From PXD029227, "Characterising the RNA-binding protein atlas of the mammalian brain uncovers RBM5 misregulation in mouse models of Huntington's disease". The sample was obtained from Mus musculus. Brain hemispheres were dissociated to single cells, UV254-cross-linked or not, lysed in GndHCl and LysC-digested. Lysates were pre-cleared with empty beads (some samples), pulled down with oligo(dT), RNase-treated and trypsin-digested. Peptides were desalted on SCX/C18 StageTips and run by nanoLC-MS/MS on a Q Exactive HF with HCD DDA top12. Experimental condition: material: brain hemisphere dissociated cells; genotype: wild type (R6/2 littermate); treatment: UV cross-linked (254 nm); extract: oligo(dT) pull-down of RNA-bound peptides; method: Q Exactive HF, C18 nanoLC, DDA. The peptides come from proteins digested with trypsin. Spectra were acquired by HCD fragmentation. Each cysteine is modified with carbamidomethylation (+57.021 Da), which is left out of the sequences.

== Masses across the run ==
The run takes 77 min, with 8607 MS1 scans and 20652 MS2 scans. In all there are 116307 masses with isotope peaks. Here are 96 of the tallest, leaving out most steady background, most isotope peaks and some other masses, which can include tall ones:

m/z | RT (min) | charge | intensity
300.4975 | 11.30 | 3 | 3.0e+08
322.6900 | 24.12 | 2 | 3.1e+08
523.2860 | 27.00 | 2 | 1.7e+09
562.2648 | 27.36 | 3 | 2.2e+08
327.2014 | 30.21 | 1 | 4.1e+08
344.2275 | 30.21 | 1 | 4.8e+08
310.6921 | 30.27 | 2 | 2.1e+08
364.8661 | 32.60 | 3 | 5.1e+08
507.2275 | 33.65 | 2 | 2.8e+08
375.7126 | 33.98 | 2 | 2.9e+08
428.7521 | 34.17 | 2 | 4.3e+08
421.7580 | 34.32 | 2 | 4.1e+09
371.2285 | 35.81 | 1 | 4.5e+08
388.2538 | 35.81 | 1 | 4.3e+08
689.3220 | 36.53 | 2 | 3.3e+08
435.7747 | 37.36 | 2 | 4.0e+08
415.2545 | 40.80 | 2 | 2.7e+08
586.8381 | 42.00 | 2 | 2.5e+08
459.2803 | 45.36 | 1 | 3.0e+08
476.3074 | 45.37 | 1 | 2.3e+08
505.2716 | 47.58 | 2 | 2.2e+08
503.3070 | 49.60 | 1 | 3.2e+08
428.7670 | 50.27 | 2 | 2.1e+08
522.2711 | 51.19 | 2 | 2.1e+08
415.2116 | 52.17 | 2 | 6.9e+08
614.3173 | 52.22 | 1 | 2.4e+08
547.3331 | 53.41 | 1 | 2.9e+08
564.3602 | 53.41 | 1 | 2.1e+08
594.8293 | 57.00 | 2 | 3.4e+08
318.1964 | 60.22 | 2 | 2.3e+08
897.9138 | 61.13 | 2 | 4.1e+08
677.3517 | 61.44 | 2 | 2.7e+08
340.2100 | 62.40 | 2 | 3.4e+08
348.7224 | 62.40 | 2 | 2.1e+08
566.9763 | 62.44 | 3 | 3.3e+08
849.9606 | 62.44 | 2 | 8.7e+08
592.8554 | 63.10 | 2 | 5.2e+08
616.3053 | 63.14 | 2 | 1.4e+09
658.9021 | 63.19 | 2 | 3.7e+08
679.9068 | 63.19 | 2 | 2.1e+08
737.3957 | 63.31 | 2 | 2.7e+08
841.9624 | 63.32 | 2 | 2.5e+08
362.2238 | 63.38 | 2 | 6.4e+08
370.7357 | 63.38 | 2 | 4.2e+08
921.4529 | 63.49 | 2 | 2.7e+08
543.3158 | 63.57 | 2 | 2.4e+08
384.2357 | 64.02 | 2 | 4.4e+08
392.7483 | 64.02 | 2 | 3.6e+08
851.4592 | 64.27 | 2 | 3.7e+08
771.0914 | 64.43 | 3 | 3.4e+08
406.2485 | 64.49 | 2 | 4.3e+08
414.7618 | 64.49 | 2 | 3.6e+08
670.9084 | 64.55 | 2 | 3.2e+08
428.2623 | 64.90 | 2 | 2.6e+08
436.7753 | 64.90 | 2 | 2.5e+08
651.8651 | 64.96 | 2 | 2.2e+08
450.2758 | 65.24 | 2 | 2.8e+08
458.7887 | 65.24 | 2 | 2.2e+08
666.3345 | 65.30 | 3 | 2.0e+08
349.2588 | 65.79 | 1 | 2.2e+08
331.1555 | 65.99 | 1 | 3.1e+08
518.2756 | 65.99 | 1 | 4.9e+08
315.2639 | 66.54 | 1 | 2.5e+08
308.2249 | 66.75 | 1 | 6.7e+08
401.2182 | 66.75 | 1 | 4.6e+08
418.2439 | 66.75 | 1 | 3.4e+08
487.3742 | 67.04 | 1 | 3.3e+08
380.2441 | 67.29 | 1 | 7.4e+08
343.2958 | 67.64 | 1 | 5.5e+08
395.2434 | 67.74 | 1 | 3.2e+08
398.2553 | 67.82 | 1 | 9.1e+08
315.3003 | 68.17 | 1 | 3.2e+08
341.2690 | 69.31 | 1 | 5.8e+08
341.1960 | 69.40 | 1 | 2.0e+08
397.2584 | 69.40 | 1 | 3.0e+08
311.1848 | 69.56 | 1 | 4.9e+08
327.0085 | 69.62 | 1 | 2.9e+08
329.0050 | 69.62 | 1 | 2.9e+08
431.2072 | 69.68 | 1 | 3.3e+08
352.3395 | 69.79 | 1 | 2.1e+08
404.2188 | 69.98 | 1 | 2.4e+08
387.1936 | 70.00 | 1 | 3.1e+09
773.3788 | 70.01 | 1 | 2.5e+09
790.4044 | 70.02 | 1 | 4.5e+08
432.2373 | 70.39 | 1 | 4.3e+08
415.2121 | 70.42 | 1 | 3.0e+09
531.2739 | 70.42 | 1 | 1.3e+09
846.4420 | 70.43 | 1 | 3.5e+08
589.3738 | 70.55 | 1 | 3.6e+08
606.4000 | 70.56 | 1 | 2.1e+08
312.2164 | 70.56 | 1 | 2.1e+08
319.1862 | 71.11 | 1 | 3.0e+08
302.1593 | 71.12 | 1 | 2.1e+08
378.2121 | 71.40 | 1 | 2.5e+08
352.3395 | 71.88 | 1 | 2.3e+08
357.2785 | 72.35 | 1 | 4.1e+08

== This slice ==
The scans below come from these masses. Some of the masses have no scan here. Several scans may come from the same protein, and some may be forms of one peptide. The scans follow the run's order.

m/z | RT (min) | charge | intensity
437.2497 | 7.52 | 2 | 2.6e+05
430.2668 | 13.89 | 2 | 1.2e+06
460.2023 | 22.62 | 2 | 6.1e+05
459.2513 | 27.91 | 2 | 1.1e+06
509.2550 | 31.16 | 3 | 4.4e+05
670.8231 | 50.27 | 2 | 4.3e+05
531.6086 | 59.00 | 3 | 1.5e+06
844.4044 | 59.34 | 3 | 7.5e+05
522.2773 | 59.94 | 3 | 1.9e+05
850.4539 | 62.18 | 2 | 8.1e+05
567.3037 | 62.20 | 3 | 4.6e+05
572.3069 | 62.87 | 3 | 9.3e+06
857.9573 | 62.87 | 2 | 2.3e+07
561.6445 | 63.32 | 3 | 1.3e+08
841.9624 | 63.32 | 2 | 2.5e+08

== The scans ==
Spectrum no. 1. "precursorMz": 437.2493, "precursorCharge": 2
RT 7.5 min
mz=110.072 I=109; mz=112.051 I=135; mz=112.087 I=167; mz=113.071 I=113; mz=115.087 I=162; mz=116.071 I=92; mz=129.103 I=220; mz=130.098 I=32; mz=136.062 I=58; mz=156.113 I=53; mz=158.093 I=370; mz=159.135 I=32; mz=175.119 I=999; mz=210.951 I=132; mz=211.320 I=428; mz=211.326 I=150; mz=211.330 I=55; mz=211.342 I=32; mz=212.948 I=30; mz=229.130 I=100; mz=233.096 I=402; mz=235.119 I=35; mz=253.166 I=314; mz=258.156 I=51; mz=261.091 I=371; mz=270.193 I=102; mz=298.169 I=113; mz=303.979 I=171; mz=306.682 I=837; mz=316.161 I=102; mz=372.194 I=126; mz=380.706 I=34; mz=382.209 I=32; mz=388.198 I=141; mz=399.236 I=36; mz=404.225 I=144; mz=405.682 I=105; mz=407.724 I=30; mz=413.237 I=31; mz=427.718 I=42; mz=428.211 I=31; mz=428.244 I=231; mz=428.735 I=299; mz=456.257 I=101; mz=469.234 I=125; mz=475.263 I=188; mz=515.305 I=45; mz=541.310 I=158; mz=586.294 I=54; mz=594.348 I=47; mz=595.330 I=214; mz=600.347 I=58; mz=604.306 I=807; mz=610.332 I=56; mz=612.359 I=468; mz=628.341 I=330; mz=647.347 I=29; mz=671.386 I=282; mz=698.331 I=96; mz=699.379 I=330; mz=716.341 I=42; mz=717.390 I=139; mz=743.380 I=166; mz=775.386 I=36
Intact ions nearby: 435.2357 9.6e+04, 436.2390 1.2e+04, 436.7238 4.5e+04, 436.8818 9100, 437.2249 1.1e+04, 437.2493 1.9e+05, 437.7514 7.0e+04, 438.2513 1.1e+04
Candidates, best first: {"LREAASAR": "very high, 99%"}
Peaks accounted for:
mz=110.072 I=109 annotation=?; mz=112.051 I=135 annotation=?; mz=112.087 I=167 annotation=immonium R-NH3; mz=113.071 I=113 annotation=?; mz=115.087 I=162 annotation=?; mz=116.071 I=92 annotation=?; mz=129.103 I=220 annotation=?; mz=130.098 I=32 annotation=?; mz=136.062 I=58 annotation=?; mz=156.113 I=53 annotation=?; mz=158.093 I=370 annotation=y(1)-NH3+; mz=159.135 I=32 annotation=?; mz=175.119 I=999 annotation=y(1)+; mz=210.951 I=132 annotation=?; mz=211.320 I=428 annotation=?; mz=211.326 I=150 annotation=?; mz=211.330 I=55 annotation=?; mz=211.342 I=32 annotation=?; mz=212.948 I=30 annotation=?; mz=229.130 I=100 annotation=y(2)-NH3+; mz=233.096 I=402 annotation=?; mz=235.119 I=35 annotation=?; mz=253.166 I=314 annotation=b(2)-NH3+; mz=258.156 I=51 annotation=?; mz=261.091 I=371 annotation=?; mz=270.193 I=102 annotation=b(2)+; mz=298.169 I=113 annotation=?; mz=303.979 I=171 annotation=?; mz=306.682 I=837 annotation=?; mz=316.161 I=102 annotation=y(3)-NH3+; mz=372.194 I=126 annotation=y(7)-NH3++; mz=380.706 I=34 annotation=y(7)++; mz=382.209 I=32 annotation=b(3)-NH3+; mz=388.198 I=141 annotation=?; mz=399.236 I=36 annotation=b(3)+; mz=404.225 I=144 annotation=y(4)+; mz=405.682 I=105 annotation=?; mz=407.724 I=30 annotation=?; mz=413.237 I=31 annotation=?; mz=427.718 I=42 annotation=?; mz=428.211 I=31 annotation=?; mz=428.244 I=231 annotation=precursor-H2O++; mz=428.735 I=299 annotation=precursor-NH3++; mz=456.257 I=101 annotation=?; mz=469.234 I=125 annotation=?; mz=475.263 I=188 annotation=y(5)+; mz=515.305 I=45 annotation=?; mz=541.310 I=158 annotation=b(5)+; mz=586.294 I=54 annotation=y(6)-H2O+; mz=594.348 I=47 annotation=?; mz=595.330 I=214 annotation=?; mz=600.347 I=58 annotation=a(6)+; mz=604.306 I=807 annotation=y(6)+; mz=610.332 I=56 annotation=b(6)-H2O+; mz=612.359 I=468 annotation=?; mz=628.341 I=330 annotation=b(6)+; mz=647.347 I=29 annotation=?; mz=671.386 I=282 annotation=a(7)+; mz=698.331 I=96 annotation=?; mz=699.379 I=330 annotation=b(7)+; mz=716.341 I=42 annotation=?; mz=717.390 I=139 annotation=?; mz=743.380 I=166 annotation=y(7)-NH3+; mz=775.386 I=36 annotation=?

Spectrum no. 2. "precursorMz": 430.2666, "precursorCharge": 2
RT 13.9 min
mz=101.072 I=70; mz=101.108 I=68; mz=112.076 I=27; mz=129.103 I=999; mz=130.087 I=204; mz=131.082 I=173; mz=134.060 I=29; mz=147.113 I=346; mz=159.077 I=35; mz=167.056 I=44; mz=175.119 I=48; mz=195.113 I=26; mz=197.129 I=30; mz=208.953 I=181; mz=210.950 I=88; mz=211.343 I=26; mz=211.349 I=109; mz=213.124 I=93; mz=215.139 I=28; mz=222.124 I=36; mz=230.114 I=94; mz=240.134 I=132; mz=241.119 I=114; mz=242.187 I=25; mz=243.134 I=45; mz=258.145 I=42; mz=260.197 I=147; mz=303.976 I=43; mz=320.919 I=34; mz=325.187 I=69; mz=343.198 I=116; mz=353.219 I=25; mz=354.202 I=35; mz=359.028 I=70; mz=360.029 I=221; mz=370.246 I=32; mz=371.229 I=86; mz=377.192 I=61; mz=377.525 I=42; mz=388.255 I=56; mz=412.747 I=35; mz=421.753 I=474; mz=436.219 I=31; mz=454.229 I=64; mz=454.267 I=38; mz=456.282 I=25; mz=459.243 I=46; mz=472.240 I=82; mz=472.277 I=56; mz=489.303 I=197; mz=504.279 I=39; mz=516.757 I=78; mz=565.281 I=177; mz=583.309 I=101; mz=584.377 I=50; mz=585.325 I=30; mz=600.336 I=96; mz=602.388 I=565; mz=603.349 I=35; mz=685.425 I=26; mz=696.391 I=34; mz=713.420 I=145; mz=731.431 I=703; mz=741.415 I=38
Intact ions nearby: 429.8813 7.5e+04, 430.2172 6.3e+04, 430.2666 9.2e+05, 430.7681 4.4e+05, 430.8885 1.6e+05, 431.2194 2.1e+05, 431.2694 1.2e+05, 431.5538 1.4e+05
Candidates, best first: {"KELTQIK": "very high, 99%"}
Peaks accounted for:
mz=101.072 I=70 annotation=immonium Q; mz=101.108 I=68 annotation=a(1)+; mz=112.076 I=27 annotation=?; mz=129.103 I=999 annotation=y(1)-H2O+; mz=130.087 I=204 annotation=y(1)-NH3+; mz=131.082 I=173 annotation=?; mz=134.060 I=29 annotation=?; mz=147.113 I=346 annotation=y(1)+; mz=159.077 I=35 annotation=?; mz=167.056 I=44 annotation=?; mz=175.119 I=48 annotation=?; mz=195.113 I=26 annotation=?; mz=197.129 I=30 annotation=internal-LT-H2O; mz=208.953 I=181 annotation=?; mz=210.950 I=88 annotation=?; mz=211.343 I=26 annotation=?; mz=211.349 I=109 annotation=?; mz=213.124 I=93 annotation=?; mz=215.139 I=28 annotation=internal-LT; mz=222.124 I=36 annotation=?; mz=230.114 I=94 annotation=internal-TQ; mz=240.134 I=132 annotation=b(2)-H2O+; mz=241.119 I=114 annotation=b(2)-NH3+; mz=242.187 I=25 annotation=y(2)-H2O+; mz=243.134 I=45 annotation=internal-EL; mz=258.145 I=42 annotation=b(2)+; mz=260.197 I=147 annotation=y(2)+; mz=303.976 I=43 annotation=?; mz=320.919 I=34 annotation=?; mz=325.187 I=69 annotation=internal-LTQ-H2O; mz=343.198 I=116 annotation=internal-LTQ; mz=353.219 I=25 annotation=b(3)-H2O+; mz=354.202 I=35 annotation=b(3)-NH3+; mz=359.028 I=70 annotation=?; mz=360.029 I=221 annotation=?; mz=370.246 I=32 annotation=y(3)-H2O+; mz=371.229 I=86 annotation=b(3)+; mz=377.192 I=61 annotation=?; mz=377.525 I=42 annotation=?; mz=388.255 I=56 annotation=y(3)+; mz=412.747 I=35 annotation=?; mz=421.753 I=474 annotation=precursor-NH3++; mz=436.219 I=31 annotation=?; mz=454.229 I=64 annotation=?; mz=454.267 I=38 annotation=b(4)-H2O+; mz=456.282 I=25 annotation=internal-LTQI; mz=459.243 I=46 annotation=?; mz=472.240 I=82 annotation=internal-ELTQ; mz=472.277 I=56 annotation=b(4)+; mz=489.303 I=197 annotation=y(4)+; mz=504.279 I=39 annotation=?; mz=516.757 I=78 annotation=?; mz=565.281 I=177 annotation=?; mz=583.309 I=101 annotation=b(5)-NH3+; mz=584.377 I=50 annotation=y(5)-H2O+; mz=585.325 I=30 annotation=?; mz=600.336 I=96 annotation=b(5)+; mz=602.388 I=565 annotation=y(5)+; mz=603.349 I=35 annotation=?; mz=685.425 I=26 annotation=a(6)+; mz=696.391 I=34 annotation=b(6)-NH3+; mz=713.420 I=145 annotation=b(6)+; mz=731.431 I=703 annotation=y(6)+; mz=741.415 I=38 annotation=?

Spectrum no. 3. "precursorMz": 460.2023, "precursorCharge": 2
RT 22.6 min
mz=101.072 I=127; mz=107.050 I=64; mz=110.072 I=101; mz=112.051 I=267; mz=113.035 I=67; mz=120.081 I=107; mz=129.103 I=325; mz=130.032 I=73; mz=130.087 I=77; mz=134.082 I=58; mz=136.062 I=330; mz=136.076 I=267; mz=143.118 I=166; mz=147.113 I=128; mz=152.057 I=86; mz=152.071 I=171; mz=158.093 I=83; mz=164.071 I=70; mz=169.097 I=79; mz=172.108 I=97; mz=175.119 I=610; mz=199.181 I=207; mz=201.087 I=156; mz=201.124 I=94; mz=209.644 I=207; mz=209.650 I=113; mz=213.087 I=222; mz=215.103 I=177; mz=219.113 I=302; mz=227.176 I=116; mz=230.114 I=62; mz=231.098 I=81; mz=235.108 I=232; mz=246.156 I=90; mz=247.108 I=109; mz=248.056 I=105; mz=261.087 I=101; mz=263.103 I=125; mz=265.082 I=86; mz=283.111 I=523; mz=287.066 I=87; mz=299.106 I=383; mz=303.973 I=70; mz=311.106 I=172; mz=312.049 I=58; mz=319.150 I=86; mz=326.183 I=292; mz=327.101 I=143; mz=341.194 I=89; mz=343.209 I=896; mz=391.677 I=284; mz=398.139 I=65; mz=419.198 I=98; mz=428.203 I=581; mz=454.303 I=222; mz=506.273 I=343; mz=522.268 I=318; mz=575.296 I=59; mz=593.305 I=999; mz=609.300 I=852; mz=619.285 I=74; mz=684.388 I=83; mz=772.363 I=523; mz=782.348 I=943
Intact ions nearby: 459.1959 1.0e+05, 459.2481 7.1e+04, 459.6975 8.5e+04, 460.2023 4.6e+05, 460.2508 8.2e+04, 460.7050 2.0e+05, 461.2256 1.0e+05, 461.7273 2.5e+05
Candidates, best first: unassigned

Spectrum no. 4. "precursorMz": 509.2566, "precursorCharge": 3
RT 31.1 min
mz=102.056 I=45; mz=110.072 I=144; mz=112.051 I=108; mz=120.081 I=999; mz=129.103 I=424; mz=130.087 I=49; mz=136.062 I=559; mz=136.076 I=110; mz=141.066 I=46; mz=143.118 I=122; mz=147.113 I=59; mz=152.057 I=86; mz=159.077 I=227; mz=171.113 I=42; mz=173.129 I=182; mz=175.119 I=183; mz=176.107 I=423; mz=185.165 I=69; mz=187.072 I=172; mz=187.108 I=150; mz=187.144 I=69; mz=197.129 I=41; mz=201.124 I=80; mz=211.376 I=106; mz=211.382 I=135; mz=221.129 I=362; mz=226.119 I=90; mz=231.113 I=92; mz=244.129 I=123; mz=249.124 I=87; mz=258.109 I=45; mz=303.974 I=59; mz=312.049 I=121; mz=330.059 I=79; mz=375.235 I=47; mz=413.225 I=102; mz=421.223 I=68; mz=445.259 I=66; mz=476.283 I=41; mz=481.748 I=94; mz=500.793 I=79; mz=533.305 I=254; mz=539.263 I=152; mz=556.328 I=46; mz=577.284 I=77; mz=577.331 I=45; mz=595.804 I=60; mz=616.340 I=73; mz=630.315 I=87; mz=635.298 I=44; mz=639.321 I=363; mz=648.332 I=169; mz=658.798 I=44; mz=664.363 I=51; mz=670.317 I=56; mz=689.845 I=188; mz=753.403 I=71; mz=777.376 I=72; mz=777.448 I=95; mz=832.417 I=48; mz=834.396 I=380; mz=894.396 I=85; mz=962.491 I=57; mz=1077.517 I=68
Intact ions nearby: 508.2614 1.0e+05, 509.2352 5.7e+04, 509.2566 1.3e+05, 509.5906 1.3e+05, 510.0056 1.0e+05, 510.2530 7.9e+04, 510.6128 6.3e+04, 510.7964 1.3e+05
Candidates, best first: {"FTSLDKGEN[+0.9840]GTLSR": "very high, 99%"}
Peaks accounted for:
mz=102.056 I=45 annotation=immonium E; mz=110.072 I=144 annotation=?; mz=112.051 I=108 annotation=?; mz=120.081 I=999 annotation=immonium F; mz=129.103 I=424 annotation=?; mz=130.087 I=49 annotation=?; mz=136.062 I=559 annotation=?; mz=136.076 I=110 annotation=?; mz=141.066 I=46 annotation=internal-GT-H2O; mz=143.118 I=122 annotation=?; mz=147.113 I=59 annotation=?; mz=152.057 I=86 annotation=?; mz=159.077 I=227 annotation=internal-GT; mz=171.113 I=42 annotation=?; mz=173.129 I=182 annotation=internal-SL-CO; mz=175.119 I=183 annotation=y(1)+; mz=176.107 I=423 annotation=?; mz=185.165 I=69 annotation=?; mz=187.072 I=172 annotation=internal-GE; mz=187.108 I=150 annotation=?; mz=187.144 I=69 annotation=?; mz=197.129 I=41 annotation=?; mz=201.124 I=80 annotation=internal-SL; mz=211.376 I=106 annotation=?; mz=211.382 I=135 annotation=?; mz=221.129 I=362 annotation=a(2)+; mz=226.119 I=90 annotation=?; mz=231.113 I=92 annotation=b(2)-H2O+; mz=244.129 I=123 annotation=internal-DK; mz=249.124 I=87 annotation=b(2)+; mz=258.109 I=45 annotation=?; mz=303.974 I=59 annotation=?; mz=312.049 I=121 annotation=?; mz=330.059 I=79 annotation=?; mz=375.235 I=47 annotation=y(3)+; mz=413.225 I=102 annotation=?; mz=421.223 I=68 annotation=?; mz=445.259 I=66 annotation=?; mz=476.283 I=41 annotation=y(4)+; mz=481.748 I=94 annotation=y(9)++; mz=500.793 I=79 annotation=?; mz=533.305 I=254 annotation=y(5)+; mz=539.263 I=152 annotation=y(10)++; mz=556.328 I=46 annotation=?; mz=577.284 I=77 annotation=?; mz=577.331 I=45 annotation=?; mz=595.804 I=60 annotation=y(11)++; mz=616.340 I=73 annotation=?; mz=630.315 I=87 annotation=y(6)-H2O+; mz=635.298 I=44 annotation=?; mz=639.321 I=363 annotation=y(12)++; mz=648.332 I=169 annotation=y(6)+; mz=658.798 I=44 annotation=?; mz=664.363 I=51 annotation=?; mz=670.317 I=56 annotation=?; mz=689.845 I=188 annotation=y(13)++; mz=753.403 I=71 annotation=?; mz=777.376 I=72 annotation=y(7)+; mz=777.448 I=95 annotation=?; mz=832.417 I=48 annotation=?; mz=834.396 I=380 annotation=y(8)+; mz=894.396 I=85 annotation=?; mz=962.491 I=57 annotation=y(9)+; mz=1077.517 I=68 annotation=y(10)+

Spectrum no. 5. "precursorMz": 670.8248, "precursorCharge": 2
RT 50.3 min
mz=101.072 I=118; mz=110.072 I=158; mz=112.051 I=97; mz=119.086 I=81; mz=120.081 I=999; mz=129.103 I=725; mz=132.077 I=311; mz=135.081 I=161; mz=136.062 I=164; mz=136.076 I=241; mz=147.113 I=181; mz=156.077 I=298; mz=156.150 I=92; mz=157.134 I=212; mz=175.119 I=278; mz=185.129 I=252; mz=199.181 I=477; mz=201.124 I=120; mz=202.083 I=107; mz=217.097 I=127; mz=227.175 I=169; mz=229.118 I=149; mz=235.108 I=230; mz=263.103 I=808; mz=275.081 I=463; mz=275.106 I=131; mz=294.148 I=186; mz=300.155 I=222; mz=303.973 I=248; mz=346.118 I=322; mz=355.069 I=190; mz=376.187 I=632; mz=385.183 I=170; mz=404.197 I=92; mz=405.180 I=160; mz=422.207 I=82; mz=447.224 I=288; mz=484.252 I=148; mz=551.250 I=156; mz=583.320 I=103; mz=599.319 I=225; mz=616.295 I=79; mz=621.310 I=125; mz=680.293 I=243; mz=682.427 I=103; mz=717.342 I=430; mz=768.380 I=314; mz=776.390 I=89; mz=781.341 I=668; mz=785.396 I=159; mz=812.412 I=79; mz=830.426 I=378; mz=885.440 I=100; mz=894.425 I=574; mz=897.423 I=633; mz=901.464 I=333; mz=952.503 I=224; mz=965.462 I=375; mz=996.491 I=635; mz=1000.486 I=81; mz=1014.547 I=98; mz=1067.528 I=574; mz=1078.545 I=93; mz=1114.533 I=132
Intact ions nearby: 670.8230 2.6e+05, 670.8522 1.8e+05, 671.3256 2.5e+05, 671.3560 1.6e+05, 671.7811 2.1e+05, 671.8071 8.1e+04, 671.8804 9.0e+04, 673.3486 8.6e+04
Candidates, best first: {"FDLALTEEQM[+15.9949]K": "very high, 99%"}
Peaks accounted for:
mz=101.072 I=118 annotation=immonium Q; mz=110.072 I=158 annotation=?; mz=112.051 I=97 annotation=?; mz=119.086 I=81 annotation=?; mz=120.081 I=999 annotation=immonium F; mz=129.103 I=725 annotation=y(1)-H2O+; mz=132.077 I=311 annotation=?; mz=135.081 I=161 annotation=?; mz=136.062 I=164 annotation=?; mz=136.076 I=241 annotation=?; mz=147.113 I=181 annotation=y(1)+; mz=156.077 I=298 annotation=?; mz=156.150 I=92 annotation=?; mz=157.134 I=212 annotation=?; mz=175.119 I=278 annotation=?; mz=185.129 I=252 annotation=?; mz=199.181 I=477 annotation=?; mz=201.124 I=120 annotation=?; mz=202.083 I=107 annotation=?; mz=217.097 I=127 annotation=?; mz=227.175 I=169 annotation=?; mz=229.118 I=149 annotation=?; mz=235.108 I=230 annotation=a(2)+; mz=263.103 I=808 annotation=b(2)+; mz=275.081 I=463 annotation=?; mz=275.106 I=131 annotation=?; mz=294.148 I=186 annotation=y(2)+; mz=300.155 I=222 annotation=internal-DLA; mz=303.973 I=248 annotation=?; mz=346.118 I=322 annotation=?; mz=355.069 I=190 annotation=?; mz=376.187 I=632 annotation=b(3)+; mz=385.183 I=170 annotation=?; mz=404.197 I=92 annotation=y(3)-H2O+; mz=405.180 I=160 annotation=y(3)-NH3+; mz=422.207 I=82 annotation=y(3)+; mz=447.224 I=288 annotation=b(4)+; mz=484.252 I=148 annotation=?; mz=551.250 I=156 annotation=y(4)+; mz=583.320 I=103 annotation=?; mz=599.319 I=225 annotation=?; mz=616.295 I=79 annotation=y(5)-CH4SO+; mz=621.310 I=125 annotation=?; mz=680.293 I=243 annotation=y(5)+; mz=682.427 I=103 annotation=?; mz=717.342 I=430 annotation=y(6)-CH4SO+; mz=768.380 I=314 annotation=?; mz=776.390 I=89 annotation=?; mz=781.341 I=668 annotation=y(6)+; mz=785.396 I=159 annotation=?; mz=812.412 I=79 annotation=?; mz=830.426 I=378 annotation=y(7)-CH4SO+; mz=885.440 I=100 annotation=?; mz=894.425 I=574 annotation=y(7)+; mz=897.423 I=633 annotation=?; mz=901.464 I=333 annotation=y(8)-CH4SO+; mz=952.503 I=224 annotation=?; mz=965.462 I=375 annotation=y(8)+; mz=996.491 I=635 annotation=?; mz=1000.486 I=81 annotation=?; mz=1014.547 I=98 annotation=y(9)-CH4SO+; mz=1067.528 I=574 annotation=?; mz=1078.545 I=93 annotation=y(9)+; mz=1114.533 I=132 annotation=?

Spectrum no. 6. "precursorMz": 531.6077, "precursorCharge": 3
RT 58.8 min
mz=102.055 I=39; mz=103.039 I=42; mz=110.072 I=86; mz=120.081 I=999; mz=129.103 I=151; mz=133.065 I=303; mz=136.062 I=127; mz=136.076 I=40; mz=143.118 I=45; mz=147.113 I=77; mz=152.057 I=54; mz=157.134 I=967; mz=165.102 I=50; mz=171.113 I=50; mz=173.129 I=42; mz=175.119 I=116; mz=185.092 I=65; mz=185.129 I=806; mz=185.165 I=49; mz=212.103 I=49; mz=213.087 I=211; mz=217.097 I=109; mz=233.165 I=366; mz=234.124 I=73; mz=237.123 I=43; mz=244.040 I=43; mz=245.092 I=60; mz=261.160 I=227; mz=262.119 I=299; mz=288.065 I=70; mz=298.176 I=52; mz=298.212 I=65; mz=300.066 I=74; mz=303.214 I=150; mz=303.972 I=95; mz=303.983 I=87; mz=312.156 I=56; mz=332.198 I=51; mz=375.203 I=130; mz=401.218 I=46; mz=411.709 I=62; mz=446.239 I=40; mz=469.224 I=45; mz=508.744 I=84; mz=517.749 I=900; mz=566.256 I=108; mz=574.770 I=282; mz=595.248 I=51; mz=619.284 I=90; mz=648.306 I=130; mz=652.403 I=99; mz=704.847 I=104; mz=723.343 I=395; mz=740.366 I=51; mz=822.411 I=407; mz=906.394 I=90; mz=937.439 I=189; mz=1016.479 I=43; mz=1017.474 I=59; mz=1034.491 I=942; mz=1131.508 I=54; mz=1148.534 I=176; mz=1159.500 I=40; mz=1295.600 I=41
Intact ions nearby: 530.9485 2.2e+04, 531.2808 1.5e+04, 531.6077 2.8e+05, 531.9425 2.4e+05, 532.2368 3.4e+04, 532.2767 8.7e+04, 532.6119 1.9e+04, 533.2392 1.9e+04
Candidates, best first: {"LALFNPDVSW[+31.9898]DRK": "high, 90%"}
Peaks accounted for:
mz=102.055 I=39 annotation=?; mz=103.039 I=42 annotation=?; mz=110.072 I=86 annotation=?; mz=120.081 I=999 annotation=immonium F; mz=129.103 I=151 annotation=y(1)-H2O+; mz=133.065 I=303 annotation=?; mz=136.062 I=127 annotation=?; mz=136.076 I=40 annotation=?; mz=143.118 I=45 annotation=?; mz=147.113 I=77 annotation=y(1)+; mz=152.057 I=54 annotation=?; mz=157.134 I=967 annotation=a(2)+; mz=165.102 I=50 annotation=?; mz=171.113 I=50 annotation=?; mz=173.129 I=42 annotation=?; mz=175.119 I=116 annotation=?; mz=185.092 I=65 annotation=internal-PD-CO; mz=185.129 I=806 annotation=b(2)+; mz=185.165 I=49 annotation=?; mz=212.103 I=49 annotation=internal-NP; mz=213.087 I=211 annotation=internal-PD; mz=217.097 I=109 annotation=?; mz=233.165 I=366 annotation=internal-LF-CO; mz=234.124 I=73 annotation=internal-FN-CO; mz=237.123 I=43 annotation=?; mz=244.040 I=43 annotation=?; mz=245.092 I=60 annotation=?; mz=261.160 I=227 annotation=internal-LF; mz=262.119 I=299 annotation=internal-FN; mz=288.065 I=70 annotation=?; mz=298.176 I=52 annotation=?; mz=298.212 I=65 annotation=b(3)+; mz=300.066 I=74 annotation=?; mz=303.214 I=150 annotation=y(2)+; mz=303.972 I=95 annotation=?; mz=303.983 I=87 annotation=?; mz=312.156 I=56 annotation=internal-PDV; mz=332.198 I=51 annotation=internal-ALF; mz=375.203 I=130 annotation=internal-LFN; mz=401.218 I=46 annotation=y(3)-NH3+; mz=411.709 I=62 annotation=y(6)++; mz=446.239 I=40 annotation=internal-ALFN; mz=469.224 I=45 annotation=y(7)++; mz=508.744 I=84 annotation=y(8)-H2O++; mz=517.749 I=900 annotation=y(8)++; mz=566.256 I=108 annotation=y(9)-NH3++; mz=574.770 I=282 annotation=y(9)++; mz=595.248 I=51 annotation=?; mz=619.284 I=90 annotation=y(4)-NH3+; mz=648.306 I=130 annotation=y(10)++; mz=652.403 I=99 annotation=?; mz=704.847 I=104 annotation=y(11)++; mz=723.343 I=395 annotation=y(5)+; mz=740.366 I=51 annotation=y(12)++; mz=822.411 I=407 annotation=y(6)+; mz=906.394 I=90 annotation=?; mz=937.439 I=189 annotation=y(7)+; mz=1016.479 I=43 annotation=y(8)-H2O+; mz=1017.474 I=59 annotation=?; mz=1034.491 I=942 annotation=y(8)+; mz=1131.508 I=54 annotation=y(9)-NH3+; mz=1148.534 I=176 annotation=y(9)+; mz=1159.500 I=40 annotation=?; mz=1295.600 I=41 annotation=y(10)+

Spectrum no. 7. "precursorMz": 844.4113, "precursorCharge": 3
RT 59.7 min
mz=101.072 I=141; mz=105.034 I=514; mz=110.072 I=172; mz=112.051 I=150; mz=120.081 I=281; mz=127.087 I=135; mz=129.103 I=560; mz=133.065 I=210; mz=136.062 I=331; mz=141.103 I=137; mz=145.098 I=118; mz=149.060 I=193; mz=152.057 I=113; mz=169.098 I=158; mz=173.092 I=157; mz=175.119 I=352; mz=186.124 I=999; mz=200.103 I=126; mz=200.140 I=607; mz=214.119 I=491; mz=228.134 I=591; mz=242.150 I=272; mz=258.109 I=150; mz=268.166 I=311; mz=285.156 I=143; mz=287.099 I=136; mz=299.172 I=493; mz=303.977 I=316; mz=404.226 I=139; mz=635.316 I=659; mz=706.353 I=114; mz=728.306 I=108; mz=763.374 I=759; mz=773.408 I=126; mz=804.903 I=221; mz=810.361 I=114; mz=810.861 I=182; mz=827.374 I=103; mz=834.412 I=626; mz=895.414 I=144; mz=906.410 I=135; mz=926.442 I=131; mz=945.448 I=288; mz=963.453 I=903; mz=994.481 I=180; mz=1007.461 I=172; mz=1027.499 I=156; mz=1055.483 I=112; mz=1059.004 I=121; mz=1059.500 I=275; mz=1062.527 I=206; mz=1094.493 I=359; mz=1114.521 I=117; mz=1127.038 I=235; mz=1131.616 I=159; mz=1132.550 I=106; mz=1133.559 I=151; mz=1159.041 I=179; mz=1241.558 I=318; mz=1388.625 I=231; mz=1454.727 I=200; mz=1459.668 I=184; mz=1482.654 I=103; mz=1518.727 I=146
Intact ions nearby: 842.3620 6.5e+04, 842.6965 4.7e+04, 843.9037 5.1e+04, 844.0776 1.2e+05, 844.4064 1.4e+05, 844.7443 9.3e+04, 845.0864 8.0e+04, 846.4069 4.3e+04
Candidates, best first: {"ATLQEVVGLHSDM[+15.9949]AVEAGAPYAER picked at isotope +1": "moderate, 65%", "ATLQ[+0.9840]EVVGLHSDM[+15.9949]AVEAGAPYAER": "very low, 20%"}
Peaks accounted for (first sequence):
mz=101.072 I=141 annotation=immonium Q; mz=105.034 I=514 annotation=?; mz=110.072 I=172 annotation=immonium H; mz=112.051 I=150 annotation=?; mz=120.081 I=281 annotation=?; mz=127.087 I=135 annotation=?; mz=129.103 I=560 annotation=?; mz=133.065 I=210 annotation=?; mz=136.062 I=331 annotation=?; mz=141.103 I=137 annotation=?; mz=145.098 I=118 annotation=a(2)+; mz=149.060 I=193 annotation=?; mz=152.057 I=113 annotation=?; mz=169.098 I=158 annotation=?; mz=173.092 I=157 annotation=b(2)+; mz=175.119 I=352 annotation=y(1)+; mz=186.124 I=999 annotation=?; mz=200.103 I=126 annotation=internal-AGA; mz=200.140 I=607 annotation=?; mz=214.119 I=491 annotation=?; mz=228.134 I=591 annotation=?; mz=242.150 I=272 annotation=?; mz=258.109 I=150 annotation=internal-EAG; mz=268.166 I=311 annotation=b(3)-H2O+; mz=285.156 I=143 annotation=?; mz=287.099 I=136 annotation=?; mz=299.172 I=493 annotation=?; mz=303.977 I=316 annotation=?; mz=404.226 I=139 annotation=?; mz=635.316 I=659 annotation=y(5)+; mz=706.353 I=114 annotation=y(6)+; mz=728.306 I=108 annotation=?; mz=763.374 I=759 annotation=y(7)+; mz=773.408 I=126 annotation=?; mz=804.903 I=221 annotation=?; mz=810.361 I=114 annotation=y(15)++; mz=810.861 I=182 annotation=y(15)++ isotope; mz=827.374 I=103 annotation=?; mz=834.412 I=626 annotation=y(8)+; mz=895.414 I=144 annotation=y(17)++; mz=906.410 I=135 annotation=?; mz=926.442 I=131 annotation=?; mz=945.448 I=288 annotation=y(9)-H2O+; mz=963.453 I=903 annotation=y(9)+; mz=994.481 I=180 annotation=y(19)++; mz=1007.461 I=172 annotation=?; mz=1027.499 I=156 annotation=?; mz=1055.483 I=112 annotation=?; mz=1059.004 I=121 annotation=y(20)++; mz=1059.500 I=275 annotation=y(20)++ isotope; mz=1062.527 I=206 annotation=y(10)+; mz=1094.493 I=359 annotation=?; mz=1114.521 I=117 annotation=y(21)-NH3++; mz=1127.038 I=235 annotation=?; mz=1131.616 I=159 annotation=?; mz=1132.550 I=106 annotation=?; mz=1133.559 I=151 annotation=y(11)+; mz=1159.041 I=179 annotation=?; mz=1241.558 I=318 annotation=?; mz=1388.625 I=231 annotation=?; mz=1454.727 I=200 annotation=?; mz=1459.668 I=184 annotation=?; mz=1482.654 I=103 annotation=y(14)+; mz=1518.727 I=146 annotation=?

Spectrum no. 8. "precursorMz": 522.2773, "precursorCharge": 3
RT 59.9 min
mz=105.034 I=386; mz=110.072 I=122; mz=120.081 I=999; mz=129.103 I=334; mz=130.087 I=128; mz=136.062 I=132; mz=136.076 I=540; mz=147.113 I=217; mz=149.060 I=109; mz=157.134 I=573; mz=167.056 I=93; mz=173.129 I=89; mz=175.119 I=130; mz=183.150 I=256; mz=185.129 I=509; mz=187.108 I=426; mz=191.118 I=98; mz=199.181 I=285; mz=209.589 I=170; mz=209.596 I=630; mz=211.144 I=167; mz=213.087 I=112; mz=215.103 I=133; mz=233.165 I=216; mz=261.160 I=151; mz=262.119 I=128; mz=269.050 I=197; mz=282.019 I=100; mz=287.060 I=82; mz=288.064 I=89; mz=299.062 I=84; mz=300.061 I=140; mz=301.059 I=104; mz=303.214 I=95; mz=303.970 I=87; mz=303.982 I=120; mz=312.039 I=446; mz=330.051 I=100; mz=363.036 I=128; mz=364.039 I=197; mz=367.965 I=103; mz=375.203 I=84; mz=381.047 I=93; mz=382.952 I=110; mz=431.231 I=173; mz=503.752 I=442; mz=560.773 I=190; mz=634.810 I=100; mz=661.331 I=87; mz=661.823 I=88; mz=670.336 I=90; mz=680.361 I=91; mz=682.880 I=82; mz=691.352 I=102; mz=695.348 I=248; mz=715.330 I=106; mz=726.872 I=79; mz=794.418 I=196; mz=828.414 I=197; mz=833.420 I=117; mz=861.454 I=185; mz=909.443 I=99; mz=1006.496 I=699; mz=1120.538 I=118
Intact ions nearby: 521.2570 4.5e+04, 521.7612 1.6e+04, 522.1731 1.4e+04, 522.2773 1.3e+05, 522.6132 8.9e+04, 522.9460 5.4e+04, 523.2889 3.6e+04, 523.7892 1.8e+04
Against scan 6, the neutral mass is about 27.99 Da lighter. Shared peaks include that scan's b(2)+, y(1)+ and y(2)+. Moved by the same mass, divided by the ion's charge: scan 6's y(5)+ to 695.348, y(6)+ to 794.418, y(7)+ to 909.443, y(8)+ to 1006.496, y(8)++ to 503.752.
Candidates, best first: {"LALFNPDVSW[+3.9949]DRK": "high, 85%", "something else": "very low, 15%"}
Peaks accounted for:
mz=105.034 I=386 annotation=?; mz=110.072 I=122 annotation=?; mz=120.081 I=999 annotation=immonium F; mz=129.103 I=334 annotation=y(1)-H2O+; mz=130.087 I=128 annotation=y(1)-NH3+; mz=136.062 I=132 annotation=?; mz=136.076 I=540 annotation=?; mz=147.113 I=217 annotation=y(1)+; mz=149.060 I=109 annotation=?; mz=157.134 I=573 annotation=a(2)+; mz=167.056 I=93 annotation=?; mz=173.129 I=89 annotation=?; mz=175.119 I=130 annotation=?; mz=183.150 I=256 annotation=?; mz=185.129 I=509 annotation=b(2)+; mz=187.108 I=426 annotation=?; mz=191.118 I=98 annotation=?; mz=199.181 I=285 annotation=?; mz=209.589 I=170 annotation=?; mz=209.596 I=630 annotation=?; mz=211.144 I=167 annotation=?; mz=213.087 I=112 annotation=?; mz=215.103 I=133 annotation=?; mz=233.165 I=216 annotation=?; mz=261.160 I=151 annotation=?; mz=262.119 I=128 annotation=?; mz=269.050 I=197 annotation=?; mz=282.019 I=100 annotation=?; mz=287.060 I=82 annotation=?; mz=288.064 I=89 annotation=?; mz=299.062 I=84 annotation=?; mz=300.061 I=140 annotation=?; mz=301.059 I=104 annotation=?; mz=303.214 I=95 annotation=y(2)+; mz=303.970 I=87 annotation=?; mz=303.982 I=120 annotation=?; mz=312.039 I=446 annotation=?; mz=330.051 I=100 annotation=?; mz=363.036 I=128 annotation=?; mz=364.039 I=197 annotation=?; mz=367.965 I=103 annotation=?; mz=375.203 I=84 annotation=internal-LFN; mz=381.047 I=93 annotation=?; mz=382.952 I=110 annotation=?; mz=431.231 I=173 annotation=?; mz=503.752 I=442 annotation=y(8)++; mz=560.773 I=190 annotation=y(9)++; mz=634.810 I=100 annotation=?; mz=661.331 I=87 annotation=?; mz=661.823 I=88 annotation=?; mz=670.336 I=90 annotation=?; mz=680.361 I=91 annotation=?; mz=682.880 I=82 annotation=?; mz=691.352 I=102 annotation=?; mz=695.348 I=248 annotation=y(5)+; mz=715.330 I=106 annotation=?; mz=726.872 I=79 annotation=?; mz=794.418 I=196 annotation=y(6)+; mz=828.414 I=197 annotation=?; mz=833.420 I=117 annotation=?; mz=861.454 I=185 annotation=?; mz=909.443 I=99 annotation=y(7)+; mz=1006.496 I=699 annotation=y(8)+; mz=1120.538 I=118 annotation=y(9)+

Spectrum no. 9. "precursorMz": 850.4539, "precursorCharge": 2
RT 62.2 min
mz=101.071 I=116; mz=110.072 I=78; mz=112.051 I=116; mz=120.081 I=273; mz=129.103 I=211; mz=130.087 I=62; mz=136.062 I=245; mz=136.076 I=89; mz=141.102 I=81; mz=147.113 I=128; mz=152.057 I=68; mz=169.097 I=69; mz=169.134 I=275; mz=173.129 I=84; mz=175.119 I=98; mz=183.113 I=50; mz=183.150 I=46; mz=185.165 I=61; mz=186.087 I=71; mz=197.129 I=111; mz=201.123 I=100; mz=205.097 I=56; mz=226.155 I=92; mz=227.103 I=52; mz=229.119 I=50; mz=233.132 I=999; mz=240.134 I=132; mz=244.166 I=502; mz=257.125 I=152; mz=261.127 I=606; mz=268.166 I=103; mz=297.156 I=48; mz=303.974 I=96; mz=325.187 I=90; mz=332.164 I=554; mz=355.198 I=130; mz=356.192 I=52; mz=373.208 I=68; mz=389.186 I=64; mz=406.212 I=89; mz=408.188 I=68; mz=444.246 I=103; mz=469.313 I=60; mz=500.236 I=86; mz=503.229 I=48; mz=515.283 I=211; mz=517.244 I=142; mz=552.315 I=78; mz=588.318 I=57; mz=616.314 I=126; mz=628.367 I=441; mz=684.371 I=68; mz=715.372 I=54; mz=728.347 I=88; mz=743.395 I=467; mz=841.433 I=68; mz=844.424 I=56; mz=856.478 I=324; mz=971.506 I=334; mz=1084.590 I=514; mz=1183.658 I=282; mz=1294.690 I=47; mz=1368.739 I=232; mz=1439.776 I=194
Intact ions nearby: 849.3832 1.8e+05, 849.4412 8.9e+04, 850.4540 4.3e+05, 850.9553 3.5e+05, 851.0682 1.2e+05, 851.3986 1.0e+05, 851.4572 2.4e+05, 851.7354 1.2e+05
Candidates, best first: {"M[+15.9949]IAGQVLDIN[+0.9840]LAAEPK": "very high, 99%"}
Peaks accounted for:
mz=101.071 I=116 annotation=immonium Q; mz=110.072 I=78 annotation=?; mz=112.051 I=116 annotation=?; mz=120.081 I=273 annotation=?; mz=129.103 I=211 annotation=y(1)-H2O+; mz=130.087 I=62 annotation=y(1)-NH3+; mz=136.062 I=245 annotation=?; mz=136.076 I=89 annotation=?; mz=141.102 I=81 annotation=?; mz=147.113 I=128 annotation=y(1)+; mz=152.057 I=68 annotation=?; mz=169.097 I=69 annotation=?; mz=169.134 I=275 annotation=?; mz=173.129 I=84 annotation=?; mz=175.119 I=98 annotation=?; mz=183.113 I=50 annotation=?; mz=183.150 I=46 annotation=?; mz=185.165 I=61 annotation=?; mz=186.087 I=71 annotation=internal-GQ; mz=197.129 I=111 annotation=b(2)-CH4SO+; mz=201.123 I=100 annotation=internal-LD-CO; mz=205.097 I=56 annotation=?; mz=226.155 I=92 annotation=y(2)-H2O+; mz=227.103 I=52 annotation=internal-EP; mz=229.119 I=50 annotation=internal-LD; mz=233.132 I=999 annotation=a(2)+; mz=240.134 I=132 annotation=?; mz=244.166 I=502 annotation=y(2)+; mz=257.125 I=152 annotation=internal-AGQ; mz=261.127 I=606 annotation=b(2)+; mz=268.166 I=103 annotation=b(3)-CH4SO+; mz=297.156 I=48 annotation=?; mz=303.974 I=96 annotation=?; mz=325.187 I=90 annotation=b(4)-CH4SO+; mz=332.164 I=554 annotation=b(3)+; mz=355.198 I=130 annotation=y(3)-H2O+; mz=356.192 I=52 annotation=internal-AGQV; mz=373.208 I=68 annotation=y(3)+; mz=389.186 I=64 annotation=b(4)+; mz=406.212 I=89 annotation=?; mz=408.188 I=68 annotation=?; mz=444.246 I=103 annotation=y(4)+; mz=469.313 I=60 annotation=?; mz=500.236 I=86 annotation=?; mz=503.229 I=48 annotation=?; mz=515.283 I=211 annotation=y(5)+; mz=517.244 I=142 annotation=b(5)+; mz=552.315 I=78 annotation=b(6)-CH4SO+; mz=588.318 I=57 annotation=a(6)+; mz=616.314 I=126 annotation=b(6)+; mz=628.367 I=441 annotation=y(6)+; mz=684.371 I=68 annotation=?; mz=715.372 I=54 annotation=?; mz=728.347 I=88 annotation=?; mz=743.395 I=467 annotation=y(7)+; mz=841.433 I=68 annotation=?; mz=844.424 I=56 annotation=b(8)+; mz=856.478 I=324 annotation=y(8)+; mz=971.506 I=334 annotation=y(9)+; mz=1084.590 I=514 annotation=y(10)+; mz=1183.658 I=282 annotation=y(11)+; mz=1294.690 I=47 annotation=y(12)-NH3+; mz=1368.739 I=232 annotation=y(13)+; mz=1439.776 I=194 annotation=y(14)+

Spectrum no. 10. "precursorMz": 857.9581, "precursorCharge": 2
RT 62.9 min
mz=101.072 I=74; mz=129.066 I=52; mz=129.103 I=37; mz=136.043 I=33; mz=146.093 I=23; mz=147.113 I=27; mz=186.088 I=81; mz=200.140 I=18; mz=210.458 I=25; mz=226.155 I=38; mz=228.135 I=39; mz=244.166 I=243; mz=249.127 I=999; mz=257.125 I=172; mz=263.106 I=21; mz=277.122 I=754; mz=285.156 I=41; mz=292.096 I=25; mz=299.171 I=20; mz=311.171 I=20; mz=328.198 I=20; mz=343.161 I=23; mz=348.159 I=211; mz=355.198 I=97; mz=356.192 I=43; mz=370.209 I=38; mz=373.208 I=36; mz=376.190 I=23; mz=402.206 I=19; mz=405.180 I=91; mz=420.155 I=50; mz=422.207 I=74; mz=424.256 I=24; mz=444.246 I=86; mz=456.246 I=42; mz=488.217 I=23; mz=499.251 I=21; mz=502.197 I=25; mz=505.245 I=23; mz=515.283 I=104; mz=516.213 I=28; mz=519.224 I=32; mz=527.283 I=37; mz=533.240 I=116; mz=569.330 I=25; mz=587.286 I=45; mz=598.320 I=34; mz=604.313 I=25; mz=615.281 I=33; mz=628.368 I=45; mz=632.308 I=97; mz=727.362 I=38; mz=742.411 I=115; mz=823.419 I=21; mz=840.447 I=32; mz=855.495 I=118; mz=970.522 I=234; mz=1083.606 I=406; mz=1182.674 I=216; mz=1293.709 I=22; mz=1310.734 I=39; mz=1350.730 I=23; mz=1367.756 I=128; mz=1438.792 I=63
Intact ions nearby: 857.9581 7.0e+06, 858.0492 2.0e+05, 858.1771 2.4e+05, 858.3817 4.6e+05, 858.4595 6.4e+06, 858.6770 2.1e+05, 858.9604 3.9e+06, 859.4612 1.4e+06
Compared with scan 9, this peptide measures about 15.01 Da heavier. Recurring here: that scan's y(1)+, y(2)+, y(3)+, y(4)+, y(5)+ and y(6)+.
Candidates, best first: {"M[+31.9898]IAGQVLDINLAAEPK": "high, 85%", "something else": "very low, 15%"}
Peaks accounted for:
mz=101.072 I=74 annotation=immonium Q; mz=129.066 I=52 annotation=internal-AG; mz=129.103 I=37 annotation=y(1)-H2O+; mz=136.043 I=33 annotation=a(1)+; mz=146.093 I=23 annotation=?; mz=147.113 I=27 annotation=y(1)+; mz=186.088 I=81 annotation=internal-GQ; mz=200.140 I=18 annotation=internal-QV-CO; mz=210.458 I=25 annotation=?; mz=226.155 I=38 annotation=y(2)-H2O+; mz=228.135 I=39 annotation=internal-QV; mz=244.166 I=243 annotation=y(2)+; mz=249.127 I=999 annotation=a(2)+; mz=257.125 I=172 annotation=internal-AGQ; mz=263.106 I=21 annotation=?; mz=277.122 I=754 annotation=b(2)+; mz=285.156 I=41 annotation=internal-GQV; mz=292.096 I=25 annotation=?; mz=299.171 I=20 annotation=internal-NLA; mz=311.171 I=20 annotation=?; mz=328.198 I=20 annotation=?; mz=343.161 I=23 annotation=internal-DIN; mz=348.159 I=211 annotation=b(3)+; mz=355.198 I=97 annotation=y(3)-H2O+; mz=356.192 I=43 annotation=internal-AGQV; mz=370.209 I=38 annotation=internal-IAGQ; mz=373.208 I=36 annotation=y(3)+; mz=376.190 I=23 annotation=?; mz=402.206 I=19 annotation=?; mz=405.180 I=91 annotation=b(4)+; mz=420.155 I=50 annotation=?; mz=422.207 I=74 annotation=?; mz=424.256 I=24 annotation=?; mz=444.246 I=86 annotation=y(4)+; mz=456.246 I=42 annotation=internal-QVLD; mz=488.217 I=23 annotation=?; mz=499.251 I=21 annotation=?; mz=502.197 I=25 annotation=?; mz=505.245 I=23 annotation=a(5)+; mz=515.283 I=104 annotation=y(5)+; mz=516.213 I=28 annotation=b(5)-NH3+; mz=519.224 I=32 annotation=?; mz=527.283 I=37 annotation=?; mz=533.240 I=116 annotation=b(5)+; mz=569.330 I=25 annotation=?; mz=587.286 I=45 annotation=?; mz=598.320 I=34 annotation=?; mz=604.313 I=25 annotation=a(6)+; mz=615.281 I=33 annotation=b(6)-NH3+; mz=628.368 I=45 annotation=y(6)+; mz=632.308 I=97 annotation=b(6)+; mz=727.362 I=38 annotation=?; mz=742.411 I=115 annotation=y(7)+; mz=823.419 I=21 annotation=?; mz=840.447 I=32 annotation=?; mz=855.495 I=118 annotation=y(8)+; mz=970.522 I=234 annotation=y(9)+; mz=1083.606 I=406 annotation=y(10)+; mz=1182.674 I=216 annotation=y(11)+; mz=1293.709 I=22 annotation=y(12)-NH3+; mz=1310.734 I=39 annotation=y(12)+; mz=1350.730 I=23 annotation=y(13)-NH3+; mz=1367.756 I=128 annotation=y(13)+; mz=1438.792 I=63 annotation=y(14)+

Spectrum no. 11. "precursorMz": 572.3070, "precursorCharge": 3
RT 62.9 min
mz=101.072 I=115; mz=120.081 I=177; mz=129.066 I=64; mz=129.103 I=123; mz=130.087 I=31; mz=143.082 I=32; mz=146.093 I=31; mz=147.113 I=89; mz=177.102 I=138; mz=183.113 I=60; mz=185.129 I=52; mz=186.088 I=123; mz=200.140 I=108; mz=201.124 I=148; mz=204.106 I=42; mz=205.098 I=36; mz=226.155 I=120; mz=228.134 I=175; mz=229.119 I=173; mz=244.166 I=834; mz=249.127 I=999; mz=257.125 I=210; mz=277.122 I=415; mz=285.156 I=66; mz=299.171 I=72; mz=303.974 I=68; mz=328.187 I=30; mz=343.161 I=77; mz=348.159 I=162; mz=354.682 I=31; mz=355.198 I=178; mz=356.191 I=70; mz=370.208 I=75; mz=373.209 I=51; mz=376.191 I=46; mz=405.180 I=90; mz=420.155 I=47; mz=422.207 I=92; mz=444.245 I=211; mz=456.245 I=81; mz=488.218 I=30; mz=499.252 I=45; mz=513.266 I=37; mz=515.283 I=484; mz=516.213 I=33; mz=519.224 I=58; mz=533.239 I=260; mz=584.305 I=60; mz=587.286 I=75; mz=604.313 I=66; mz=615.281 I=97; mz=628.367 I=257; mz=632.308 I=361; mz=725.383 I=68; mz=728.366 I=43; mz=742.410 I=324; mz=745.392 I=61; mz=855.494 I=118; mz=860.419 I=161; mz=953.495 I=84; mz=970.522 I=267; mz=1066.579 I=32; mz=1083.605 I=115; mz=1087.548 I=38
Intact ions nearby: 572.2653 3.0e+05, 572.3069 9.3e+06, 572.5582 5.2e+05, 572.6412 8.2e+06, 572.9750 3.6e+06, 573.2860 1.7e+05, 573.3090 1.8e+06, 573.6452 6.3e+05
Same neutral mass as scan 10, at another charge and at about the same time. Recurring here: that scan's y(3)+, y(4)+, y(5)+, y(6)+, y(7)+, y(8)+, y(9)+ and y(10)+.
Candidates, best first: {"M[+31.9898]IAGQVLDINLAAEPK": "high, 85%", "something else": "very low, 15%"}
Peaks accounted for:
mz=101.072 I=115 annotation=immonium Q; mz=120.081 I=177 annotation=?; mz=129.066 I=64 annotation=internal-AG; mz=129.103 I=123 annotation=y(1)-H2O+; mz=130.087 I=31 annotation=y(1)-NH3+; mz=143.082 I=32 annotation=internal-AA; mz=146.093 I=31 annotation=?; mz=147.113 I=89 annotation=y(1)+; mz=177.102 I=138 annotation=?; mz=183.113 I=60 annotation=?; mz=185.129 I=52 annotation=internal-IA; mz=186.088 I=123 annotation=internal-GQ; mz=200.140 I=108 annotation=internal-QV-CO; mz=201.124 I=148 annotation=internal-LD-CO; mz=204.106 I=42 annotation=?; mz=205.098 I=36 annotation=?; mz=226.155 I=120 annotation=y(2)-H2O+; mz=228.134 I=175 annotation=internal-QV; mz=229.119 I=173 annotation=internal-LD; mz=244.166 I=834 annotation=y(2)+; mz=249.127 I=999 annotation=a(2)+; mz=257.125 I=210 annotation=internal-AGQ; mz=277.122 I=415 annotation=b(2)+; mz=285.156 I=66 annotation=internal-GQV; mz=299.171 I=72 annotation=internal-NLA; mz=303.974 I=68 annotation=?; mz=328.187 I=30 annotation=internal-VLD; mz=343.161 I=77 annotation=internal-DIN; mz=348.159 I=162 annotation=b(3)+; mz=354.682 I=31 annotation=?; mz=355.198 I=178 annotation=y(3)-H2O+; mz=356.191 I=70 annotation=internal-AGQV; mz=370.208 I=75 annotation=internal-IAGQ; mz=373.209 I=51 annotation=y(3)+; mz=376.191 I=46 annotation=?; mz=405.180 I=90 annotation=b(4)+; mz=420.155 I=47 annotation=?; mz=422.207 I=92 annotation=?; mz=444.245 I=211 annotation=y(4)+; mz=456.245 I=81 annotation=internal-QVLD; mz=488.218 I=30 annotation=?; mz=499.252 I=45 annotation=?; mz=513.266 I=37 annotation=?; mz=515.283 I=484 annotation=y(5)+; mz=516.213 I=33 annotation=b(5)-NH3+; mz=519.224 I=58 annotation=?; mz=533.239 I=260 annotation=b(5)+; mz=584.305 I=60 annotation=?; mz=587.286 I=75 annotation=?; mz=604.313 I=66 annotation=a(6)+; mz=615.281 I=97 annotation=b(6)-NH3+; mz=628.367 I=257 annotation=y(6)+; mz=632.308 I=361 annotation=b(6)+; mz=725.383 I=68 annotation=y(7)-NH3+; mz=728.366 I=43 annotation=b(7)-NH3+; mz=742.410 I=324 annotation=y(7)+; mz=745.392 I=61 annotation=b(7)+; mz=855.494 I=118 annotation=y(8)+; mz=860.419 I=161 annotation=b(8)+; mz=953.495 I=84 annotation=y(9)-NH3+; mz=970.522 I=267 annotation=y(9)+; mz=1066.579 I=32 annotation=y(10)-NH3+; mz=1083.605 I=115 annotation=y(10)+; mz=1087.548 I=38 annotation=b(10)+

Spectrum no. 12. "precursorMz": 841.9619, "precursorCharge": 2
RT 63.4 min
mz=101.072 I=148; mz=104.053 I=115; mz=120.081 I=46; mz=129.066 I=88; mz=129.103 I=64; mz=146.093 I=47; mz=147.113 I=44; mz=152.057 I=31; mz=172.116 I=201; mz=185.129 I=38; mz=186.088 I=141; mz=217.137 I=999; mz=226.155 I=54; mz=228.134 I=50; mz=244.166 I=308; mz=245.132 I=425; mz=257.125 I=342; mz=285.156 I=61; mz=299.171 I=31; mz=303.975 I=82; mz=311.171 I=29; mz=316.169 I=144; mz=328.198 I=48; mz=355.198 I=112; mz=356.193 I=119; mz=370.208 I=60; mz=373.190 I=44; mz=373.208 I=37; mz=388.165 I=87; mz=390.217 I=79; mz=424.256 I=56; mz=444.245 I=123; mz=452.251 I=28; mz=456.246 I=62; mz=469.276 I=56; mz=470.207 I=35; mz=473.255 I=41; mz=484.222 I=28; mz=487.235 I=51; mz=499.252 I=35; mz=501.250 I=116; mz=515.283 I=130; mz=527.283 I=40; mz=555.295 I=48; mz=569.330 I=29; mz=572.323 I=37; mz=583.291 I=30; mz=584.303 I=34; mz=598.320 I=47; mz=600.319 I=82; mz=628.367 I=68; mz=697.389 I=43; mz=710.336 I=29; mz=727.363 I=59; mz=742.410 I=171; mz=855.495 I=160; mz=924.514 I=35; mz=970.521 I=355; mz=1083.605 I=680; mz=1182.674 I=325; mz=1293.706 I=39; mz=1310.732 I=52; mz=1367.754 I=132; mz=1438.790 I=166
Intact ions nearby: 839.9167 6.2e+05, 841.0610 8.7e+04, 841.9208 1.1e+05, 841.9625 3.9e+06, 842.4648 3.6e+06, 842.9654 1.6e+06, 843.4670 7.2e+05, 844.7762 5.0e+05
Relative to scan 11, this peptide measures about 31.99 Da lighter. Shared peaks include scan 11's y(3)+, y(4)+, y(5)+, y(6)+, y(7)+, y(8)+, y(9)+ and y(10)+. Moved by the same mass: scan 11's b(2)+ to 245.132, b(3)+ to 316.169, b(4)+ to 373.190, b(5)+ to 501.250, b(6)+ to 600.319.
Candidates, best first: {"MIAGQVLDINLAAEPK": "very high, 99%"}
Peaks accounted for:
mz=101.072 I=148 annotation=immonium Q; mz=104.053 I=115 annotation=immonium M; mz=120.081 I=46 annotation=?; mz=129.066 I=88 annotation=internal-AG; mz=129.103 I=64 annotation=y(1)-H2O+; mz=146.093 I=47 annotation=?; mz=147.113 I=44 annotation=y(1)+; mz=152.057 I=31 annotation=?; mz=172.116 I=201 annotation=?; mz=185.129 I=38 annotation=internal-IA; mz=186.088 I=141 annotation=internal-GQ; mz=217.137 I=999 annotation=a(2)+; mz=226.155 I=54 annotation=y(2)-H2O+; mz=228.134 I=50 annotation=internal-QV; mz=244.166 I=308 annotation=y(2)+; mz=245.132 I=425 annotation=b(2)+; mz=257.125 I=342 annotation=internal-AGQ; mz=285.156 I=61 annotation=internal-GQV; mz=299.171 I=31 annotation=internal-NLA; mz=303.975 I=82 annotation=?; mz=311.171 I=29 annotation=?; mz=316.169 I=144 annotation=b(3)+; mz=328.198 I=48 annotation=?; mz=355.198 I=112 annotation=y(3)-H2O+; mz=356.193 I=119 annotation=internal-AGQV; mz=370.208 I=60 annotation=internal-IAGQ; mz=373.190 I=44 annotation=b(4)+; mz=373.208 I=37 annotation=y(3)+; mz=388.165 I=87 annotation=?; mz=390.217 I=79 annotation=?; mz=424.256 I=56 annotation=?; mz=444.245 I=123 annotation=y(4)+; mz=452.251 I=28 annotation=?; mz=456.246 I=62 annotation=internal-QVLD; mz=469.276 I=56 annotation=?; mz=470.207 I=35 annotation=?; mz=473.255 I=41 annotation=a(5)+; mz=484.222 I=28 annotation=b(5)-NH3+; mz=487.235 I=51 annotation=?; mz=499.252 I=35 annotation=?; mz=501.250 I=116 annotation=b(5)+; mz=515.283 I=130 annotation=y(5)+; mz=527.283 I=40 annotation=?; mz=555.295 I=48 annotation=?; mz=569.330 I=29 annotation=?; mz=572.323 I=37 annotation=a(6)+; mz=583.291 I=30 annotation=b(6)-NH3+; mz=584.303 I=34 annotation=?; mz=598.320 I=47 annotation=?; mz=600.319 I=82 annotation=b(6)+; mz=628.367 I=68 annotation=y(6)+; mz=697.389 I=43 annotation=?; mz=710.336 I=29 annotation=?; mz=727.363 I=59 annotation=?; mz=742.410 I=171 annotation=y(7)+; mz=855.495 I=160 annotation=y(8)+; mz=924.514 I=35 annotation=?; mz=970.521 I=355 annotation=y(9)+; mz=1083.605 I=680 annotation=y(10)+; mz=1182.674 I=325 annotation=y(11)+; mz=1293.706 I=39 annotation=?; mz=1310.732 I=52 annotation=?; mz=1367.754 I=132 annotation=y(13)+; mz=1438.790 I=166 annotation=y(14)+

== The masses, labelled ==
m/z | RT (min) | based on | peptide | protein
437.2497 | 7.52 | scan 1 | LREAASAR | Igsf8
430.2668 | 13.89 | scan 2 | KELTQIK | Hnrnpc (or a close relative)
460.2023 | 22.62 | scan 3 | no label | -
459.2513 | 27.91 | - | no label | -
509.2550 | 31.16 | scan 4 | FTSLDKGEN[+0.9840]GTLSR | Chp1
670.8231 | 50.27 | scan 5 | FDLALTEEQM[+15.9949]K | Mrpl19
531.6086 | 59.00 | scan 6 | LALFNPDVSW[+31.9898]DRK | Ndufa4
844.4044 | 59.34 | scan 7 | ATLQEVVGLHSDM[+15.9949]AVEAGAPYAER picked at isotope +1 (uncertain) | a variant or close relative of Igsf8
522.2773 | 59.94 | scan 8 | LALFNPDVSW[+3.9949]DRK | Ndufa4
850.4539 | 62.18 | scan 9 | M[+15.9949]IAGQVLDIN[+0.9840]LAAEPK | Hnrnpc
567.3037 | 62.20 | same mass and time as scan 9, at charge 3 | M[+15.9949]IAGQVLDIN[+0.9840]LAAEPK | Hnrnpc
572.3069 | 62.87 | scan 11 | M[+31.9898]IAGQVLDINLAAEPK | Hnrnpc
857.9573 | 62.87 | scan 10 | M[+31.9898]IAGQVLDINLAAEPK | Hnrnpc
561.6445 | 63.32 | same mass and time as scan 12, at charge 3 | MIAGQVLDINLAAEPK | Hnrnpc
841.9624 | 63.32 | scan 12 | MIAGQVLDINLAAEPK | Hnrnpc

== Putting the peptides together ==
- Scans 1 and 7: 2 peptides of Immunoglobulin superfamily member 8 (Igsf8, Q8R366) or of its close relatives.
- Scans 2, 9, 10, 11 and 12: 2 peptides of Heterogeneous nuclear ribonucleoproteins C1/C2 (Hnrnpc, Q9Z204). These scans cover residues 74-89 and 199-205 of its 313 residues. 1 of the peptides could also come from a close relative.